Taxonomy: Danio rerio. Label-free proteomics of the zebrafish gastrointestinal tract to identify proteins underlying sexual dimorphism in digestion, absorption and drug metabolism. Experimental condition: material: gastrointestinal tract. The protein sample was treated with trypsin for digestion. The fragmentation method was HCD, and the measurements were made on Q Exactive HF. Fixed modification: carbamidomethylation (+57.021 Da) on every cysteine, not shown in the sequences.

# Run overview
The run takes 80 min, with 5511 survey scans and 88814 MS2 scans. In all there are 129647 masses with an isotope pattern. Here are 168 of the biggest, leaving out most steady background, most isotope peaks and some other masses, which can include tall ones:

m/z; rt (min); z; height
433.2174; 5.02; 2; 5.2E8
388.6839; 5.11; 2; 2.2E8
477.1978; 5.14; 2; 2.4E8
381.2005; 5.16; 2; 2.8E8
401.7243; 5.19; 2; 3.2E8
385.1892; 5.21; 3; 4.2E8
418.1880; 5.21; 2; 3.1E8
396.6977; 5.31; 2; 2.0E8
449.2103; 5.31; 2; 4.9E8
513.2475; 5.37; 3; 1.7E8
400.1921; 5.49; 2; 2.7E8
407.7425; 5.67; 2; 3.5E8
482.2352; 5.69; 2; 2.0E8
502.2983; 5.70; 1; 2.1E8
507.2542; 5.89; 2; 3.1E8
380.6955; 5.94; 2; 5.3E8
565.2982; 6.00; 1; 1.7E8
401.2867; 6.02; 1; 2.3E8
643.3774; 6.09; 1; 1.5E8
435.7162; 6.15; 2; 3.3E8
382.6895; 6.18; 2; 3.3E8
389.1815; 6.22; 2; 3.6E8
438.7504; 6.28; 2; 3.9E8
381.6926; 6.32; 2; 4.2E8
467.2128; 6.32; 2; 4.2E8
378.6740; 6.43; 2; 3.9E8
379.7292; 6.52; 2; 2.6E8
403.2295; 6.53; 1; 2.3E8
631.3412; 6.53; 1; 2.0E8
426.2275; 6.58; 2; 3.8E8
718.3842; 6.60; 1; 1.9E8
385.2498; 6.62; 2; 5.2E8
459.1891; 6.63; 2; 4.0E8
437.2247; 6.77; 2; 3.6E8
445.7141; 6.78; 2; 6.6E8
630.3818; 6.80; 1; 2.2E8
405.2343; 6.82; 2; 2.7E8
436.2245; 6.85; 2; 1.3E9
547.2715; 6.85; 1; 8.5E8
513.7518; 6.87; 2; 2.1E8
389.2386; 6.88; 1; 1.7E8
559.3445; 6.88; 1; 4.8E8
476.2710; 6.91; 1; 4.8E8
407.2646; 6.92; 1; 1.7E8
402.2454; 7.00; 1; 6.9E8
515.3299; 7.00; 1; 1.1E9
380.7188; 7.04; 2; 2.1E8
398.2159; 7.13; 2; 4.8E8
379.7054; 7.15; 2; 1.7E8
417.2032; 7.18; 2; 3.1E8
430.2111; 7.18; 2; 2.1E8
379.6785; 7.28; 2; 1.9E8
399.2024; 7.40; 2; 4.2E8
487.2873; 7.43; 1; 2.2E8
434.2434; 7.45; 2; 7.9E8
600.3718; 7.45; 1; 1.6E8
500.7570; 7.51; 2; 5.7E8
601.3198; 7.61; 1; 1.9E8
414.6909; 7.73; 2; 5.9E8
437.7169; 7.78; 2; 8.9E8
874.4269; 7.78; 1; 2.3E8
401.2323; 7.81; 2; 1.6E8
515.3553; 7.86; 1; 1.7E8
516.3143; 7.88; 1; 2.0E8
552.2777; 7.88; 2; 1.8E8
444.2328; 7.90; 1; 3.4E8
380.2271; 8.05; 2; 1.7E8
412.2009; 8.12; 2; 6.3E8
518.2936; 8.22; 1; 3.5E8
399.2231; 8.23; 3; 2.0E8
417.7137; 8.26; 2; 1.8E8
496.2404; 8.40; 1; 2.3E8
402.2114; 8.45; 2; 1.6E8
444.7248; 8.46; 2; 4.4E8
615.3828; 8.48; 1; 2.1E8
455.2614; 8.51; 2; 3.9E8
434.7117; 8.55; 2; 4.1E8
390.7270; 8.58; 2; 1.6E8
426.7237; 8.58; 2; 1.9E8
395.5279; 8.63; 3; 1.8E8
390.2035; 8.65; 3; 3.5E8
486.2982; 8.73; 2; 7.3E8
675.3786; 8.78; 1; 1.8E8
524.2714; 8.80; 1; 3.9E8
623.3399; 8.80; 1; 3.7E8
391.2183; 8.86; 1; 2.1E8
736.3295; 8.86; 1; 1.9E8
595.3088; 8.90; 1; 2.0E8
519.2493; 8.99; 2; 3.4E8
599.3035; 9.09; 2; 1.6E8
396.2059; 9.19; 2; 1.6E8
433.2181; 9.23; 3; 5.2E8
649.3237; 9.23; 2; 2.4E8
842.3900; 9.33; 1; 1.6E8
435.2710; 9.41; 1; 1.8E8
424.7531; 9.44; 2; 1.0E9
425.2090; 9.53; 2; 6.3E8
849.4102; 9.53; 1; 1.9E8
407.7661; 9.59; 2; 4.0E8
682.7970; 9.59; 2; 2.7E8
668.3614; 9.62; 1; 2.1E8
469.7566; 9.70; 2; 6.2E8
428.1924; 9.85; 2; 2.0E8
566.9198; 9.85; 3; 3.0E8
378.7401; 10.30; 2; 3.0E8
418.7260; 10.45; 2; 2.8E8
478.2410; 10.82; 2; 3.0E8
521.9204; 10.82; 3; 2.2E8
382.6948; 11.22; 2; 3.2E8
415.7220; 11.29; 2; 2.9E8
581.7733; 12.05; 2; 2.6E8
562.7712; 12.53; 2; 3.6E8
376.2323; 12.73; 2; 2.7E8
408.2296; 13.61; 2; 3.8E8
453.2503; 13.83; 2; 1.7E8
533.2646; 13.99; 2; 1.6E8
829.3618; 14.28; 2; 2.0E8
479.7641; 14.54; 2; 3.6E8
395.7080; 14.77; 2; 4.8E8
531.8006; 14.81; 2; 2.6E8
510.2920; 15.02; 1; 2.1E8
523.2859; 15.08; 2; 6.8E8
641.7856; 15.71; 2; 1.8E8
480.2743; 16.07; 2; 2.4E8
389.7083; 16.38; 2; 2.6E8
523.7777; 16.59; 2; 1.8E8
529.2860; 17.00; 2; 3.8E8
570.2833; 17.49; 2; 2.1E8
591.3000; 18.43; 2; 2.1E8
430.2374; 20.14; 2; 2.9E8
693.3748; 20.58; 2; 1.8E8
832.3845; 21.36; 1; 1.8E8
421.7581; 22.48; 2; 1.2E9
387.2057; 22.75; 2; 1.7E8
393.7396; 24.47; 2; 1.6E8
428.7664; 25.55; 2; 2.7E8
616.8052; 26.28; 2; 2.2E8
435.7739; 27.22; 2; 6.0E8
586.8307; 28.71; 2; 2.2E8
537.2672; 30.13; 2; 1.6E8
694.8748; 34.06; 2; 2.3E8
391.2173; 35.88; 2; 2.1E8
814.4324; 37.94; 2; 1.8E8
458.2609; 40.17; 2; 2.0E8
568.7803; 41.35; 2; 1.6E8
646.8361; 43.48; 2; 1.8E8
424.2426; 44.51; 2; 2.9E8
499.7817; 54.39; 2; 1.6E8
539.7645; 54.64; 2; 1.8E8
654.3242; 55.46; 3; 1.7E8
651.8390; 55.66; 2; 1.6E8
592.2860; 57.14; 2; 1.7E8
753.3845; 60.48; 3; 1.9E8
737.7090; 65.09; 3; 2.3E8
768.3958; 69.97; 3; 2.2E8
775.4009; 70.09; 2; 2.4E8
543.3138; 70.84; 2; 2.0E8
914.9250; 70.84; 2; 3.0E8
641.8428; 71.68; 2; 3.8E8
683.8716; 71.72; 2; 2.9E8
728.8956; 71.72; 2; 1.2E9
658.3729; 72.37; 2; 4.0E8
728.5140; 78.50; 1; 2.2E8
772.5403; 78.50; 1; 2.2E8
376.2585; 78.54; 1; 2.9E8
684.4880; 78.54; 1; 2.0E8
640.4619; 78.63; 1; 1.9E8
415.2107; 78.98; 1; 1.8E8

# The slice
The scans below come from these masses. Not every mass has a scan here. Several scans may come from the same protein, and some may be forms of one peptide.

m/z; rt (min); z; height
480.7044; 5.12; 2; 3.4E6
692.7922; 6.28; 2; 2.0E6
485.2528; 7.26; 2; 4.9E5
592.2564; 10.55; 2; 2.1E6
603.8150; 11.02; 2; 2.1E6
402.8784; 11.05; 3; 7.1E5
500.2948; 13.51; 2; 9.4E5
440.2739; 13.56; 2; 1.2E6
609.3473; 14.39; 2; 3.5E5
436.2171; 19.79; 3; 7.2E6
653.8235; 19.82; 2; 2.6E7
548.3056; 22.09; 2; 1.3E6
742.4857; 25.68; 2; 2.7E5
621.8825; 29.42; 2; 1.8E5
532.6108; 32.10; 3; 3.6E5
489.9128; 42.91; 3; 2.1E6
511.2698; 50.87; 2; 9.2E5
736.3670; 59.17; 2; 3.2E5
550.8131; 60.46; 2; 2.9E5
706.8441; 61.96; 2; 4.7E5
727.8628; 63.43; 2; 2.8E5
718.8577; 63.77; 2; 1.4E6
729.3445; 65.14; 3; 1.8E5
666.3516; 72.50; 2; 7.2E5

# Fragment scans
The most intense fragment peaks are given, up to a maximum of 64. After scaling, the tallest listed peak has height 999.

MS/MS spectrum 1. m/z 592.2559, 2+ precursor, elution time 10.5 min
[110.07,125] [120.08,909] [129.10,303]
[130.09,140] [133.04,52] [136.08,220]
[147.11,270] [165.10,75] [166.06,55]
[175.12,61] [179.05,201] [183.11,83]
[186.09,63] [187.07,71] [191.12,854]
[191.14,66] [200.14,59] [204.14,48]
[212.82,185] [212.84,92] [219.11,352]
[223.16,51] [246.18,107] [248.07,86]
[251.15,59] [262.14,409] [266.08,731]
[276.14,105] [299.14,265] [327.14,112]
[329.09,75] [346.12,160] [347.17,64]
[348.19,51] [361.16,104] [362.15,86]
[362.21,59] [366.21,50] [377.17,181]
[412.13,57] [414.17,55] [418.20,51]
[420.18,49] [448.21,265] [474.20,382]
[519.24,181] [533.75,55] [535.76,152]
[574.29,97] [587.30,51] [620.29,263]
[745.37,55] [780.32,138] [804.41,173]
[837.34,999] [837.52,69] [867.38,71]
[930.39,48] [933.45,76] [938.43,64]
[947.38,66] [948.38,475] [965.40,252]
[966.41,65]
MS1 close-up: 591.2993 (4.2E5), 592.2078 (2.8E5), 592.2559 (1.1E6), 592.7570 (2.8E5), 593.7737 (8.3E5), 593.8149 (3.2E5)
Matched peaks: y1 at 147.11; y2 at 262.14; y3 at 377.17; y4 at 448.21; y5 at 519.24; y6 at 620.29; y7 at 780.32; y8 at 837.34; y9 at 965.40; b2 at 219.11; b3 at 347.17; y1-H2O at 129.10; y1-NH3 at 130.09; y9-H2O at 947.38; y9-NH3 at 948.38; y9-H2O(2+) at 474.20; a2 at 191.12; internal QG at 186.09; internal AD at 187.07; internal FQ at 276.14; immonium F at 120.08; immonium C(cam) at 133.04
Top candidate: AFQGCTAADDK (0.99)

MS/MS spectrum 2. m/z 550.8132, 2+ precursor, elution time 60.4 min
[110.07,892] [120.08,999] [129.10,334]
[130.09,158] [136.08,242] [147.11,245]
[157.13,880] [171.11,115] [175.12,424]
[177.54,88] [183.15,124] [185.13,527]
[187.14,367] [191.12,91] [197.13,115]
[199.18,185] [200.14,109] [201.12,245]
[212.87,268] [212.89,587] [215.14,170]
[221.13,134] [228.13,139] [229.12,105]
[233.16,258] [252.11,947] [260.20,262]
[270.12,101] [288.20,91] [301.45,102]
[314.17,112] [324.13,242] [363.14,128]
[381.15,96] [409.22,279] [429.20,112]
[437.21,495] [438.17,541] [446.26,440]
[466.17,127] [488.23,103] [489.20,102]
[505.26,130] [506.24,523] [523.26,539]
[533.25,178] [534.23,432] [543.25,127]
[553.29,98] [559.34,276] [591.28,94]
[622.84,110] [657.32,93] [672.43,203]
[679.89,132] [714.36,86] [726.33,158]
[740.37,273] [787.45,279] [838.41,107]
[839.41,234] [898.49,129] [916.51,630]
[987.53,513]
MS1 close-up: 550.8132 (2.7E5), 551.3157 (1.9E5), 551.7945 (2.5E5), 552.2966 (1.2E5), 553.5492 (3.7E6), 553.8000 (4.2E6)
Matched peaks: y1 at 147.11; y2 at 260.20; y4 at 446.26; y5 at 559.34; y6 at 672.43; y7 at 787.45; y8 at 916.51; y9 at 987.53; b2 at 185.13; b3 at 314.17; b4 at 429.20; y1-H2O at 129.10; y1-NH3 at 130.09; y8-H2O at 898.49; a2 at 157.13
Top candidate: LAEDLIGELK (0.99)

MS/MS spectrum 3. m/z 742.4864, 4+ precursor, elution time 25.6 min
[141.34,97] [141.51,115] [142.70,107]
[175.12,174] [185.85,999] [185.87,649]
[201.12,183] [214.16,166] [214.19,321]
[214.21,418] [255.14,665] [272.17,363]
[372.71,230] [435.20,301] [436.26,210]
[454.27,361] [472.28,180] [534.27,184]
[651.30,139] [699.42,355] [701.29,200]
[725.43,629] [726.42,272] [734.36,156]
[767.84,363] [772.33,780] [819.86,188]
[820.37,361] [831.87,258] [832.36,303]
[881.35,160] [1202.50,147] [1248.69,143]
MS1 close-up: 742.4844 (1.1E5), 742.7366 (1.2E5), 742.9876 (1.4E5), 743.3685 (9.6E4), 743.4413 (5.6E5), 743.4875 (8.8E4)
Matched peaks: none
Top candidate: unassigned

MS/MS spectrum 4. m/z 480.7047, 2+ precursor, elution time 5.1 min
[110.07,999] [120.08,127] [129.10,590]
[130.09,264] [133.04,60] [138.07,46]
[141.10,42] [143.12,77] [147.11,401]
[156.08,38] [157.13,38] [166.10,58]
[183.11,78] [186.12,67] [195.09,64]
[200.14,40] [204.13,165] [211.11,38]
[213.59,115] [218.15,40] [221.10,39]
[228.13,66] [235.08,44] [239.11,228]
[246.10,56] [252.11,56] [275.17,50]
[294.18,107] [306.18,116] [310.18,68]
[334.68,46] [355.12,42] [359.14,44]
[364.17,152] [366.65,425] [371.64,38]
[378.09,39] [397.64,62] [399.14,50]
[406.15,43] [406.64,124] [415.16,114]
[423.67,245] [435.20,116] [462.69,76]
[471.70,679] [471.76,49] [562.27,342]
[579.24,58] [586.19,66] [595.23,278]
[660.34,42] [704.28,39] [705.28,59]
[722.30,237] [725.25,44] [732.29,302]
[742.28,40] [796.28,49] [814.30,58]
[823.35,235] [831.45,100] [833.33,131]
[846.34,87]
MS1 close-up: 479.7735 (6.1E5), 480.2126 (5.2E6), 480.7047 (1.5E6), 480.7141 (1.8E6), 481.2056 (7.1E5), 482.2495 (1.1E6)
Matched peaks: y1 at 147.11; y2 at 204.13; y3 at 364.17; y5 at 562.27; y6 at 722.30; y7 at 823.35; b2 at 239.11; b3 at 399.14; b7 at 814.30; y1-H2O at 129.10; y1-NH3 at 130.09; y2-H2O at 186.12; y6-H2O at 704.28; y6-NH3 at 705.28; b2-H2O at 221.10; b5-H2O at 579.24; b7-H2O at 796.28; precursor-H2O(2+) at 471.70; internal TCP at 359.14; immonium H at 110.07; immonium C(cam) at 133.04
Top candidate: HTCPTCGK (0.99)

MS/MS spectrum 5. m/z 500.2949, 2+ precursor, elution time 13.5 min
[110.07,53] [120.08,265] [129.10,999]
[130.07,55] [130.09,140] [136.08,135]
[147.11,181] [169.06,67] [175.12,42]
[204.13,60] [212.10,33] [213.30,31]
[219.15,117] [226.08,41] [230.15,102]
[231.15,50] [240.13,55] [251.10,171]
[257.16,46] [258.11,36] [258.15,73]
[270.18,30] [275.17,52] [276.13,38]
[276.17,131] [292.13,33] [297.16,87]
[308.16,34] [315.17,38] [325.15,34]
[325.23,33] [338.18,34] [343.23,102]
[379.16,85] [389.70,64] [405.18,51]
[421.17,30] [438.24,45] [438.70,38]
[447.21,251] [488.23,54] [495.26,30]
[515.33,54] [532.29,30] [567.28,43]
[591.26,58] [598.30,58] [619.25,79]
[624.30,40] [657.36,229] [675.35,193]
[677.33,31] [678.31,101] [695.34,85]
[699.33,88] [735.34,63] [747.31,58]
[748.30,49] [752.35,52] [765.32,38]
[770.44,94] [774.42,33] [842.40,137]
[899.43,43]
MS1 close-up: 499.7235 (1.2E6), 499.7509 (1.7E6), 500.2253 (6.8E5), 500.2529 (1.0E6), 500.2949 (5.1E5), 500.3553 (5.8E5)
Matched peaks: y1 at 147.11; y2 at 275.17; y6 at 657.36; y7 at 770.44; b2 at 230.15; b3 at 343.23; y1-H2O at 129.10; y1-NH3 at 130.09; y2-H2O at 257.16; y2-NH3 at 258.15; b3-H2O at 325.23
Top candidate: TKIPDGLQK (0.95)

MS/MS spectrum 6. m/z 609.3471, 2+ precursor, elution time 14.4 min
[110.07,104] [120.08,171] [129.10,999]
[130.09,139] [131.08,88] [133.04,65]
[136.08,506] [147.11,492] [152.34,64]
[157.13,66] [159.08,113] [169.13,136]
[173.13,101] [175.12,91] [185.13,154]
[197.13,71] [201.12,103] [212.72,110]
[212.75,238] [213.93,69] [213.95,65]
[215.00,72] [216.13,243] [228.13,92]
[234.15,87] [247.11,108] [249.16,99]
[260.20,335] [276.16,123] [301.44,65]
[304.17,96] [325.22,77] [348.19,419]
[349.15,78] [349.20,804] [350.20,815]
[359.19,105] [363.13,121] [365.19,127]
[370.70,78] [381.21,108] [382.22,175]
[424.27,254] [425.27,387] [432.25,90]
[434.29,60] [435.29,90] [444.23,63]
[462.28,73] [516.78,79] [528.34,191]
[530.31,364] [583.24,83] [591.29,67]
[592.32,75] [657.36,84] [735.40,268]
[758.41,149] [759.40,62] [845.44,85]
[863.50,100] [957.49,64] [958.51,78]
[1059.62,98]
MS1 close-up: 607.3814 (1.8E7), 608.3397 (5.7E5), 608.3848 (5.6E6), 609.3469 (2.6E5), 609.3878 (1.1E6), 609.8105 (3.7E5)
Matched peaks: y1 at 147.11; y2 at 260.20; y6 at 735.40; y7 at 863.50; y7(2+) at 432.25; y9 at 1059.62; y9(2+) at 530.31; b2 at 159.08; b9 at 958.51; y1-H2O at 129.10; y1-NH3 at 130.09; a2 at 131.08; a3 at 228.13; internal PVK at 325.22; immonium Y at 136.08
Top candidate: SAPVKPNYTLK (0.65); or none of these (0.35)

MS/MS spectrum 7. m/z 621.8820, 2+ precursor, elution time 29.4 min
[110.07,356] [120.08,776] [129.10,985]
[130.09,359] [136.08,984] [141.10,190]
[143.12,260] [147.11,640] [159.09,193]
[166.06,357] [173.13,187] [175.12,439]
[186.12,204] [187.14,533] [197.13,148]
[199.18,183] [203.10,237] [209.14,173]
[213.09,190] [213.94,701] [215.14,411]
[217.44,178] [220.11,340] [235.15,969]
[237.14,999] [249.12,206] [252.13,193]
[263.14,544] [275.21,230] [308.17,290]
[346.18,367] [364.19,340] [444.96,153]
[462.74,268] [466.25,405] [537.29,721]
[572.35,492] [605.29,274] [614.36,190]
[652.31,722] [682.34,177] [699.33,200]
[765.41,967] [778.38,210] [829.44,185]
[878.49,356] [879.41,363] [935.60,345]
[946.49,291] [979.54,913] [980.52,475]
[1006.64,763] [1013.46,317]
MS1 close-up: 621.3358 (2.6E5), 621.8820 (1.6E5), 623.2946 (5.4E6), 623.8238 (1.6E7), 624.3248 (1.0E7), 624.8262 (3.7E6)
Matched peaks: y1 at 147.11; y2 at 275.21; y8 at 935.60; y9 at 1006.64; y10(2+) at 572.35; b2 at 237.14; b3 at 308.17; y1-H2O at 129.10; y1-NH3 at 130.09; a2 at 209.14; immonium H at 110.07; immonium Y at 136.08
Top candidate: VHAYIISALKK (0.99)

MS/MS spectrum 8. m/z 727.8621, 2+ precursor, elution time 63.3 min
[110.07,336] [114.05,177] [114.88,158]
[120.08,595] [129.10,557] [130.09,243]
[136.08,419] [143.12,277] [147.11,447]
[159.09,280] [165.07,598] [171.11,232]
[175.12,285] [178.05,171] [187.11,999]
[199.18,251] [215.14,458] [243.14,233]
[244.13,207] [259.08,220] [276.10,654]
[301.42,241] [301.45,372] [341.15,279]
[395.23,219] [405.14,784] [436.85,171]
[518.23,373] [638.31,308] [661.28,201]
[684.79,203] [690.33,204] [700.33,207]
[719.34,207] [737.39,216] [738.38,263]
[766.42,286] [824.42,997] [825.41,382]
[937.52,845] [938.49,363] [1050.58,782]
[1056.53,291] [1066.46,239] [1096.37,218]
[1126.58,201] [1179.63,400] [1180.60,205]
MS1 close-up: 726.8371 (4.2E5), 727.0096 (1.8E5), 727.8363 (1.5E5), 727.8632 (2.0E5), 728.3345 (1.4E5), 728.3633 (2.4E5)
Matched peaks: y1 at 147.11; y3 at 395.23; y5 at 638.31; y6 at 737.39; y7 at 824.42; y9 at 1050.58; y10 at 1179.63; b2 at 276.10; b3 at 405.14; b4 at 518.23; y1-H2O at 129.10; y1-NH3 at 130.09; b2-NH3 at 259.08; b3-CH4SO at 341.15; b6-H2O at 700.33; immonium F at 120.08
Top candidate: M[Oxidation]QELLSVQDFTK (0.99)

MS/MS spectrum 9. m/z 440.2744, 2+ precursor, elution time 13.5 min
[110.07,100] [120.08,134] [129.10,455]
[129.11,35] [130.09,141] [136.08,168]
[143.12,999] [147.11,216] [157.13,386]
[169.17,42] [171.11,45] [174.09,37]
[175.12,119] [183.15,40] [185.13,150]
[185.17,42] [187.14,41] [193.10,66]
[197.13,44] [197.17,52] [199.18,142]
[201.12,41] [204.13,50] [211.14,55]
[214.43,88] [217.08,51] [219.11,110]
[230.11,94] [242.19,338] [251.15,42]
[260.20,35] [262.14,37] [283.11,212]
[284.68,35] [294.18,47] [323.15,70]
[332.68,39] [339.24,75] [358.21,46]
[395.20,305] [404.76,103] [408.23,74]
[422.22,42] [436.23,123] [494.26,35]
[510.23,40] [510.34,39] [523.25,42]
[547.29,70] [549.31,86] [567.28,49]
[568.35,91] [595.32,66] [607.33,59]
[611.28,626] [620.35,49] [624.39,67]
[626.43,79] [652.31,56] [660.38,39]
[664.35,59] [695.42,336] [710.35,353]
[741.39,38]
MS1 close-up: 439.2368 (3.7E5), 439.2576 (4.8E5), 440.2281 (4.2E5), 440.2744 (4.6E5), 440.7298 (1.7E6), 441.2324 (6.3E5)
Matched peaks: y1 at 147.11; y2 at 260.20; y4 at 510.34; y5 at 624.39; y6 at 695.42; y7(2+) at 404.76; b2 at 185.13; b6 at 620.35; y1-H2O at 129.10; y1-NH3 at 130.09; y2-H2O at 242.19; a2 at 157.13; internal ANH at 323.15; internal LANH at 436.23; immonium H at 110.07
Top candidate: ALANHLIK (0.98)

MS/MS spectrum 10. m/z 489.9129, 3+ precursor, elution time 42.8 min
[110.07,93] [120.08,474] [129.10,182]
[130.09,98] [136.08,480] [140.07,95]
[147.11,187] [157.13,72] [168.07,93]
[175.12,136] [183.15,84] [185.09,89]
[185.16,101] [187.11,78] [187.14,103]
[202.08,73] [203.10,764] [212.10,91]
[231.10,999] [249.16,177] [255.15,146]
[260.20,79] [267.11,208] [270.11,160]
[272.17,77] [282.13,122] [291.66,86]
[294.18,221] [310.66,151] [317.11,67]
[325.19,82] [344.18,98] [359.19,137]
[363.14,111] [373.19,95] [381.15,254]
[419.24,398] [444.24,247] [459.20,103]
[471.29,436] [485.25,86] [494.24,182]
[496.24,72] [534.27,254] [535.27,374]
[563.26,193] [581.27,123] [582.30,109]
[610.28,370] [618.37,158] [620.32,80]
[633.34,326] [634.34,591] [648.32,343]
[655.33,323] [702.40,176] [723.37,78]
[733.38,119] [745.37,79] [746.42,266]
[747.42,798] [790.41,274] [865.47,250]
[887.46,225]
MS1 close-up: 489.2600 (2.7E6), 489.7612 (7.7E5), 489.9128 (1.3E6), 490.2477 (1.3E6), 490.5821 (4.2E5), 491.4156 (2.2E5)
Matched peaks: y1 at 147.11; y2 at 260.20; y4 at 471.29; y5 at 618.37; y6 at 733.38; y7 at 790.41; y8 at 887.46; y8(2+) at 444.24; b2 at 267.11; b3 at 381.15; b4 at 494.24; b5 at 581.27; y1-H2O at 129.10; y1-NH3 at 130.09; b3-H2O at 363.14; b5-H2O at 563.26; b5-H2O(2+) at 282.13; internal PGD at 270.11; internal PNL at 325.19; immonium H at 110.07; immonium F at 120.08
Top candidate: EHNISPGDFPNLK (0.99)

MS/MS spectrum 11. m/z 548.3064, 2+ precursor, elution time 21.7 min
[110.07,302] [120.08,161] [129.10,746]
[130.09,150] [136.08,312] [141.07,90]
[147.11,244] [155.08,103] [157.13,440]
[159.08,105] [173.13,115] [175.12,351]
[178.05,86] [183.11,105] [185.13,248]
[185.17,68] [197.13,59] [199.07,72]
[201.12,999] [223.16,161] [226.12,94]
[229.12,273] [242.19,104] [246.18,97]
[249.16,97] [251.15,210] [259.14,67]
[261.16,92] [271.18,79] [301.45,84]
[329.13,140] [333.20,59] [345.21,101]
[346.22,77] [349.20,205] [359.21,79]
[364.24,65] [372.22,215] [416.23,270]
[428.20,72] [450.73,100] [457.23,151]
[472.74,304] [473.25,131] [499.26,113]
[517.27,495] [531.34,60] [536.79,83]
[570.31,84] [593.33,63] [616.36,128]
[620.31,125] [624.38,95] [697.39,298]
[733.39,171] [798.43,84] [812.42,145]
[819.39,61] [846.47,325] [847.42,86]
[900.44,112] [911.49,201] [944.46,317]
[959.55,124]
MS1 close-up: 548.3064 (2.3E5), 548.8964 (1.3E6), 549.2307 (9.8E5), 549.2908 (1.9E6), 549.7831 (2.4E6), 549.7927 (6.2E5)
Matched peaks: y1 at 147.11; y3 at 372.22; y6 at 697.39; y6(2+) at 349.20; y7 at 812.42; y8 at 911.49; b2 at 185.13; y1-H2O at 129.10; y1-NH3 at 130.09; a2 at 157.13
Top candidate: AIVDPVEPQK (0.99)

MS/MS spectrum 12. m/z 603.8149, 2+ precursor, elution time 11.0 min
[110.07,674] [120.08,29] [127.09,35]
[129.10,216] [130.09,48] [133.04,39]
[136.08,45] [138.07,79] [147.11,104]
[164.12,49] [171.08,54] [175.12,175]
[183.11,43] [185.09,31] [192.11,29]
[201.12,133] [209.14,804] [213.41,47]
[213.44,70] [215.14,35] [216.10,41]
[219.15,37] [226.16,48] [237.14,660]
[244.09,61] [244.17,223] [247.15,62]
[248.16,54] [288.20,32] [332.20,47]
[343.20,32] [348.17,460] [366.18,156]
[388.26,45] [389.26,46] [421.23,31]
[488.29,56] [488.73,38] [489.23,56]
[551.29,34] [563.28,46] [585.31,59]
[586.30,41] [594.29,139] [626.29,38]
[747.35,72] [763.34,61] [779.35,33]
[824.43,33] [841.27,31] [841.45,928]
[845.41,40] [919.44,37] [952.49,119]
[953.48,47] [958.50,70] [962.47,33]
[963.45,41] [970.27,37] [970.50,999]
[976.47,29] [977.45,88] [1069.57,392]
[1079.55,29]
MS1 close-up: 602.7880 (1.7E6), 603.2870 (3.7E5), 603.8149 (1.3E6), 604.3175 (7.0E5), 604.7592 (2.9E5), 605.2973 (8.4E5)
Matched peaks: y1 at 175.12; y2 at 288.20; y7 at 841.45; y7(2+) at 421.23; y8 at 970.50; y9 at 1069.57; b2 at 237.14; b3 at 366.18; b8 at 919.44; y7-NH3 at 824.43; y8-H2O at 952.49; b3-H2O at 348.17; a2 at 209.14; internal NE-CO at 216.10; internal NE at 244.09; immonium H at 110.07
Top candidate: HVEPNNEVIR (0.99)

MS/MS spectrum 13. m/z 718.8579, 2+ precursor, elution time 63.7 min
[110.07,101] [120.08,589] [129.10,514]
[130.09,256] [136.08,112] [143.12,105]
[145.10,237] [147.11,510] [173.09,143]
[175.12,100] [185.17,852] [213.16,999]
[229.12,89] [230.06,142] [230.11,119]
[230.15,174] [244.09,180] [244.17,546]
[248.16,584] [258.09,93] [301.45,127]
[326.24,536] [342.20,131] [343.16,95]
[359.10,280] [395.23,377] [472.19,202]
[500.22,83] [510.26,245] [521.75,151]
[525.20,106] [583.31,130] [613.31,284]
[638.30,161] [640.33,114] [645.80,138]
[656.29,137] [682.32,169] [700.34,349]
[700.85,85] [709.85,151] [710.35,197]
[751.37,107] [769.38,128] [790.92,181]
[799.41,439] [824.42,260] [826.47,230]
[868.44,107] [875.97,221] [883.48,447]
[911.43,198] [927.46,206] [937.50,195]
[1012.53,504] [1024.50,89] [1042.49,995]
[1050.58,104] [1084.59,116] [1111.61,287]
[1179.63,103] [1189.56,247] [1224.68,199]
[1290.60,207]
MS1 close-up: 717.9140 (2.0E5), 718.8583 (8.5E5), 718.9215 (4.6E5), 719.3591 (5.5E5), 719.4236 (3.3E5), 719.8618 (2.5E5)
Matched peaks: y1 at 147.11; y2 at 248.16; y3 at 395.23; y4 at 510.26; y5 at 638.30; y7 at 824.42; y8 at 937.50; y9 at 1050.58; b4 at 500.22; b5 at 613.31; b6 at 700.34; b7 at 799.41; b8 at 927.46; b9 at 1042.49; b10 at 1189.56; b11 at 1290.60; y1-H2O at 129.10; y1-NH3 at 130.09; y2-H2O at 230.15; b2-H2O at 258.09; b6-H2O at 682.32; precursor-H2O(2+) at 709.85; precursor-NH3(2+) at 710.35; internal QD at 244.09; internal VQD at 343.16; immonium F at 120.08
Top candidate: M[Oxidation]QE[Dehydrated]LLSVQDFTK (0.35); or none of these (0.65)

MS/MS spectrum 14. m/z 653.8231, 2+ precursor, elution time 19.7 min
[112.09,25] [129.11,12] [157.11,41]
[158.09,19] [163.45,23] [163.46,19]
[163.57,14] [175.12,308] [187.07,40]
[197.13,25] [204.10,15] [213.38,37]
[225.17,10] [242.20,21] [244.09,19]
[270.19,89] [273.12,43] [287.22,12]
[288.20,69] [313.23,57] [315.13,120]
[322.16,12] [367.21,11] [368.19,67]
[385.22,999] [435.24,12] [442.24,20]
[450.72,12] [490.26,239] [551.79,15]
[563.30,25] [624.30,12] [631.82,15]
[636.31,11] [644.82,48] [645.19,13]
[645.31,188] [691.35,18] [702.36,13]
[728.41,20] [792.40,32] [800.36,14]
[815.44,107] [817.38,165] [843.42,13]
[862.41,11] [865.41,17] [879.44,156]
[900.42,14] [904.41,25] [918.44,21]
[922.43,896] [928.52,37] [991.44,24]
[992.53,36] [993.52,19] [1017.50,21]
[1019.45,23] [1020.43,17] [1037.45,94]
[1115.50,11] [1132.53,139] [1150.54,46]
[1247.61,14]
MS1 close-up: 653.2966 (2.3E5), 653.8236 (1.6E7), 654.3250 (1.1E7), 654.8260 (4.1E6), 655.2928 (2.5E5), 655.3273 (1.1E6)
Matched peaks: y1 at 175.12; y2 at 322.16; y3 at 435.24; y4 at 563.30; y5 at 691.35; y6 at 792.40; y7 at 879.44; b2 at 187.07; b3 at 315.13; b10 at 1132.53; y1-H2O at 157.11; y1-NH3 at 158.09; y6-CH4SO at 728.41; y7-CH4SO at 815.44; y7-NH3 at 862.41; y8-CH4SO at 928.52; y9-H2O(2+) at 551.79; b10-NH3 at 1115.50; precursor-H2O(2+) at 644.82; precursor-NH3(2+) at 645.31; immonium R-NH3 at 112.09; immonium R at 129.11
Top candidate: ADQISTQQLM[Oxidation]R (0.99)

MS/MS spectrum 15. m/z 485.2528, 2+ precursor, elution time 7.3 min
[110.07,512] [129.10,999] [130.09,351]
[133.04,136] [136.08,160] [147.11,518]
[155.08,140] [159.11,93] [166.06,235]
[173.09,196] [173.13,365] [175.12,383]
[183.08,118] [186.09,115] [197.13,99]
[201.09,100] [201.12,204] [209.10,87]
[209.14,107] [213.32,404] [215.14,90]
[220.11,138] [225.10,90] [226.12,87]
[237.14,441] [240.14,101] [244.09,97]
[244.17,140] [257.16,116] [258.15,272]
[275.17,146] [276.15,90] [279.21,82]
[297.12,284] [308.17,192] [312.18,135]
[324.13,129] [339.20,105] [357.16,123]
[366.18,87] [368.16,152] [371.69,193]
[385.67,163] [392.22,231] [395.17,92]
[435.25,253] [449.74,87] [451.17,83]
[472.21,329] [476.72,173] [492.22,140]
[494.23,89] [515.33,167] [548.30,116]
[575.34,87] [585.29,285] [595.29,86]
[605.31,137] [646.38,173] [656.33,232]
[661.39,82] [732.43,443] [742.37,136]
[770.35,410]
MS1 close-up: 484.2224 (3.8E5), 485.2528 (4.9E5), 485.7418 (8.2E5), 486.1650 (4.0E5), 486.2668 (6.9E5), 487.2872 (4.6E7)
Matched peaks: y1 at 147.11; y2 at 276.15; y5 at 575.34; y6 at 646.38; y7(2+) at 392.22; y8(2+) at 449.74; b3 at 324.13; b4 at 395.17; b5 at 494.23; b6 at 595.29; y1-H2O at 129.10; y1-NH3 at 130.09; y2-H2O at 258.15; internal HAV at 308.17; immonium H at 110.07
Top candidate: ADHAVTVEK (0.99)

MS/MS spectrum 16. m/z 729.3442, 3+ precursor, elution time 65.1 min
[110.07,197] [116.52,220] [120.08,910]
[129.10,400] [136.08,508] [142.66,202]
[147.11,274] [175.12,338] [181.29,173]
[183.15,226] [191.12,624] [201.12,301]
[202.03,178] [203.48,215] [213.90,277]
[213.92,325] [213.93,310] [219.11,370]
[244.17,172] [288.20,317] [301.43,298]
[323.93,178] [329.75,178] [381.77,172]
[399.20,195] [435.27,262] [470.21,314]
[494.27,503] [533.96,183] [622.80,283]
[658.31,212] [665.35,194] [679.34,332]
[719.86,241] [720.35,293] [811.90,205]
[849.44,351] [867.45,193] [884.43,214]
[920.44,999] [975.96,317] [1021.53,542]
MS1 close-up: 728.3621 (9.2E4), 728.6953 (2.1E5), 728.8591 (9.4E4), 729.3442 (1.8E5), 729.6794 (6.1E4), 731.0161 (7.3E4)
Matched peaks: y1 at 175.12; y2 at 288.20; y3 at 435.27; y5 at 679.34; y7 at 849.44; y9 at 1021.53; y15(2+) at 811.90; y17(2+) at 920.44; b2 at 219.11; y18-NH3(2+) at 975.96; a2 at 191.12; immonium F at 120.08
Top candidate: AFQGCTAADDKTAAVEDFLR (0.90)

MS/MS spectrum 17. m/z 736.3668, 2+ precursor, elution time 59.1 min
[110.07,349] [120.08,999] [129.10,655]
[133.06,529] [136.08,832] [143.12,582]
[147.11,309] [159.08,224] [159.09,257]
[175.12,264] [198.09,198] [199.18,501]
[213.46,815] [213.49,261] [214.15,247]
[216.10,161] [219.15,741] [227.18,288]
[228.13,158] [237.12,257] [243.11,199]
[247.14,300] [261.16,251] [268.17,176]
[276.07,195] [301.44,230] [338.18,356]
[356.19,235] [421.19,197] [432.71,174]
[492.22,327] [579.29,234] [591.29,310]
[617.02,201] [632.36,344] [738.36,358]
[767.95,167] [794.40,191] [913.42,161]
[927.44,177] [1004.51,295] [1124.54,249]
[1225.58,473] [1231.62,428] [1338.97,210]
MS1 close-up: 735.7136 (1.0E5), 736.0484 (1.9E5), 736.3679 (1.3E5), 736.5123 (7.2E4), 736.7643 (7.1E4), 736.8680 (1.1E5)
Matched peaks: y1 at 147.11; y4 at 421.19; y5 at 492.22; y6 at 591.29; y7 at 738.36; y11 at 1124.54; y12 at 1225.58; b2 at 247.14; y1-H2O at 129.10; a2 at 219.15; internal VAG at 228.13; immonium F at 120.08
Top candidate: VFTGDTLFVAGCGK (0.99)

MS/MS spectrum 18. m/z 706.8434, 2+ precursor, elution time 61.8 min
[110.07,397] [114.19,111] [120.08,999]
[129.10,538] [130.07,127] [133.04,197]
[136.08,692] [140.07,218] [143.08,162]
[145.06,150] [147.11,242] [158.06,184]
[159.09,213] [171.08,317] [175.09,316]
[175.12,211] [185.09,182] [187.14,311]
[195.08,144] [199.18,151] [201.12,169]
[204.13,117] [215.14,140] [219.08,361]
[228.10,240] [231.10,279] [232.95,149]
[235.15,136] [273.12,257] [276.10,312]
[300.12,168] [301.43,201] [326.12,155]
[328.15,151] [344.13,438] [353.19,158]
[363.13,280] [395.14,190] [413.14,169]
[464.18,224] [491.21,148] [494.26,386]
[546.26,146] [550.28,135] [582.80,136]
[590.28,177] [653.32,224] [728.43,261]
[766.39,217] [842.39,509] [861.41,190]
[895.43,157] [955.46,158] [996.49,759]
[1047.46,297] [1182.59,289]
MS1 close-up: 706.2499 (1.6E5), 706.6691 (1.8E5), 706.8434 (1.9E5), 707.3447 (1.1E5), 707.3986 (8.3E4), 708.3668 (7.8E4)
Matched peaks: y1 at 147.11; y5 at 653.32; y6 at 766.39; y7 at 895.43; y8 at 996.49; y10 at 1182.59; b2 at 231.10; y1-H2O at 129.10; y10-H2O(2+) at 582.80; b3-H2O at 300.12; immonium F at 120.08
Top candidate: ETSVTEIEETFK (0.99)

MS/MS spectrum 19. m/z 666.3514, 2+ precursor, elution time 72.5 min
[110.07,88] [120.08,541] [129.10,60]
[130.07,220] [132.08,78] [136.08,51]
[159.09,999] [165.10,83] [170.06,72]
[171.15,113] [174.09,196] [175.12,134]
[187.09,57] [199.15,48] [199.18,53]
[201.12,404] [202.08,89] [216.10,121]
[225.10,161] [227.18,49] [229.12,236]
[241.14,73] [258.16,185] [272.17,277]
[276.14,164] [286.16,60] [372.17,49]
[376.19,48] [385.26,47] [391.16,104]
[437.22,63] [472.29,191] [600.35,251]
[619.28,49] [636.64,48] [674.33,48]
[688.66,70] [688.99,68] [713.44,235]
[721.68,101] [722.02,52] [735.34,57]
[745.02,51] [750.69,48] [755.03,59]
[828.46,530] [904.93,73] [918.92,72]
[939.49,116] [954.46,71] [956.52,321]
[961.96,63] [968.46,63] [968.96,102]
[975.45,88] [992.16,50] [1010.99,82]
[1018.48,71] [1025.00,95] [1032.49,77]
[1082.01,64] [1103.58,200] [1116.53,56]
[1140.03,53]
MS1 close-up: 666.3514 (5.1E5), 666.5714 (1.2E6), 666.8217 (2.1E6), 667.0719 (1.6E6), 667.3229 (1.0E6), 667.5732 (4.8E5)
Matched peaks: y1 at 175.12; y2 at 272.17; y3 at 385.26; y4 at 472.29; y5 at 600.35; y6 at 713.44; y7 at 828.46; y8 at 956.52; y9 at 1103.58; b2 at 229.12; b3 at 376.19; b5 at 619.28; y8-NH3 at 939.49; a2 at 201.12; internal QS at 216.10; internal FQ at 276.14; internal FQD at 391.16; immonium F at 120.08
Top candidate: DLFQDIQSLPR (0.99)

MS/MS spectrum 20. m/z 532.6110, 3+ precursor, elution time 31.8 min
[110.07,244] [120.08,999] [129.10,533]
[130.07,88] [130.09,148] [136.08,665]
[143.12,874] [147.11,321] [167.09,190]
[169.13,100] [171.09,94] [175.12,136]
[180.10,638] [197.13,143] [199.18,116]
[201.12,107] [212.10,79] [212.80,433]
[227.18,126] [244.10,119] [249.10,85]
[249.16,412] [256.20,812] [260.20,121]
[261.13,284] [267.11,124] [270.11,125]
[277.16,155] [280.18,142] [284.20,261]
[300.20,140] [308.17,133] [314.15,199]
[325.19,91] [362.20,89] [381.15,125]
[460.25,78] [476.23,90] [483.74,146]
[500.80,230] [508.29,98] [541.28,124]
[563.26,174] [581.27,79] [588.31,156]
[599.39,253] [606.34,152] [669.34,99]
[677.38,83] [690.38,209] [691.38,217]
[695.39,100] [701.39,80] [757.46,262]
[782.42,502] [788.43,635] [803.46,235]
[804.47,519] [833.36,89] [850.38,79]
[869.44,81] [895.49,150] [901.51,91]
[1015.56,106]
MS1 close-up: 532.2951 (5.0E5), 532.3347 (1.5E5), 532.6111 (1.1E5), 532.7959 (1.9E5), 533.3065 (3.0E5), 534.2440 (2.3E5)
Against scan 10, this peptide measures about 128.09 Da heavier. The peaks in common include that scan's b2, b3, b5 and y1. Moved by the same mass, divided by the ion's charge: scan 10's y4 to 599.39 (y5 here), y8 to 1015.56 (y9 here), y8(2+) to 508.29 (y9(2+) here).
Matched peaks: y1 at 147.11; y5 at 599.39; y5(2+) at 300.20; y9 at 1015.56; y9(2+) at 508.29; b2 at 267.11; b3 at 381.15; b5 at 581.27; b8 at 850.38; y1-H2O at 129.10; y1-NH3 at 130.09; b2-H2O at 249.10; b4-H2O at 476.23; b5-H2O at 563.26; internal PGD at 270.11; internal PNL at 325.19; immonium H at 110.07; immonium F at 120.08
Top candidate: EHNISPGDFPNLKK (0.90)

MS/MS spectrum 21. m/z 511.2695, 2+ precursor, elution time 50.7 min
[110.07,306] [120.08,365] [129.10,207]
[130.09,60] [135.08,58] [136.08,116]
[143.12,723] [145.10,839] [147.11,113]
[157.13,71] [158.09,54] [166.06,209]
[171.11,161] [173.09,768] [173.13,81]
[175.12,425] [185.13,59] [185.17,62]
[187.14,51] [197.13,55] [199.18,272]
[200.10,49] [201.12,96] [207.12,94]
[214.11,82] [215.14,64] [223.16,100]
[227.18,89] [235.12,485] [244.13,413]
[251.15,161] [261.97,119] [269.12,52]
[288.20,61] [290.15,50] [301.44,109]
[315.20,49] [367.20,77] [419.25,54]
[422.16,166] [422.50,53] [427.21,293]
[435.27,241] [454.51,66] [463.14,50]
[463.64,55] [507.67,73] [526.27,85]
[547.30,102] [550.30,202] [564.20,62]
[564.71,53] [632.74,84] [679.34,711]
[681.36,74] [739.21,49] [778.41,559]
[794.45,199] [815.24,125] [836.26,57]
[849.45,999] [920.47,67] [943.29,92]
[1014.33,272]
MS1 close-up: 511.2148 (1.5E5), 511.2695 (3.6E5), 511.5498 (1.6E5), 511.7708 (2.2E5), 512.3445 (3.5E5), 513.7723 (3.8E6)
Relative to scan 16, the neutral mass is about 1164.49 Da lighter. Shared peaks include that scan's y1, y2, y3, y5 and y7.
Matched peaks: y1 at 175.12; y2 at 288.20; y3 at 435.27; y4 at 550.30; y5 at 679.34; y6 at 778.41; y7 at 849.45; y8 at 920.47; b2 at 173.09; b3 at 244.13; y1-NH3 at 158.09; a2 at 145.10; internal AV-CO at 143.12; internal AV at 171.11; immonium F at 120.08
Top candidate: TAAVEDFLR (0.99)

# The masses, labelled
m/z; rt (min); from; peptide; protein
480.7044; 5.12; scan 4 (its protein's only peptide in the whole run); HTCPTCGK; znf576.2 (rests on one peptide)
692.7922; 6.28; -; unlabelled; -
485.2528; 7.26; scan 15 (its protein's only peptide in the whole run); ADHAVTVEK; si:dkey-51e6.1 (rests on one peptide)
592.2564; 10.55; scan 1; AFQGCTAADDK; gapvd1
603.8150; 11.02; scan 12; HVEPNNEVIR; hagh
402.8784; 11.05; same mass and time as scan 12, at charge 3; HVEPNNEVIR; hagh
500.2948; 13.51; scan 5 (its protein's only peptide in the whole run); TKIPDGLQK; cyp1a (rests on one peptide)
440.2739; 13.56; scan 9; ALANHLIK; ehd1a
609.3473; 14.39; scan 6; SAPVKPNYTLK (uncertain); wdr5, if the peptide is right
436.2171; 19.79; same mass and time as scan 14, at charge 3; ADQISTQQLM[Oxidation]R; ehd1a
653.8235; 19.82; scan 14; ADQISTQQLM[Oxidation]R; ehd1a
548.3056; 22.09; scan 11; AIVDPVEPQK; hagh
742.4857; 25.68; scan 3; unlabelled; -
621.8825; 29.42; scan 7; VHAYIISALKK; ehd1a
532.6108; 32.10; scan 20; EHNISPGDFPNLKK; ehd1a
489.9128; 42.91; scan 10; EHNISPGDFPNLK; ehd1a
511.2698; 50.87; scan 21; TAAVEDFLR; gapvd1
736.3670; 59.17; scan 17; VFTGDTLFVAGCGK; hagh
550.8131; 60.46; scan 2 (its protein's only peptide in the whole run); LAEDLIGELK; ugl (rests on one peptide)
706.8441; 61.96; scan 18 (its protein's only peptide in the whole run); ETSVTEIEETFK; atp6v1f (rests on one peptide)
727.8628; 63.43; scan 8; M[Oxidation]QELLSVQDFTK; ehd1a
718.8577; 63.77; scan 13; M[Oxidation]QE[Dehydrated]LLSVQDFTK (only a guess); ehd1a, if the peptide is right
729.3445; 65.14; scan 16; AFQGCTAADDKTAAVEDFLR; gapvd1
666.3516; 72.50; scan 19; DLFQDIQSLPR; ehd1a

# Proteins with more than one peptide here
- Scans 1, 16 and 21: 3 peptides of GTPase-activating protein and VPS9 domain-containing protein 1 (gapvd1, A0A8M3B237). These scans cover residues 1277-1296 of its 1484 residues.
- Scans 7, 8, 9, 10, 14, 19 and 20: 7 peptides of EH domain-containing protein 1a isoform X1 (ehd1a, A0AC58H618). These scans cover residues 219-229, 275-285, 304-314, 343-368 and 500-507 of its 533 residues. Scan 13 may belong here too.
- Scans 11, 12 and 17: 3 peptides of Hydroxyacylglutathione hydrolase, mitochondrial (hagh, Q6P963). These scans cover residues 69-78, 173-186 and 228-237 of its 303 residues.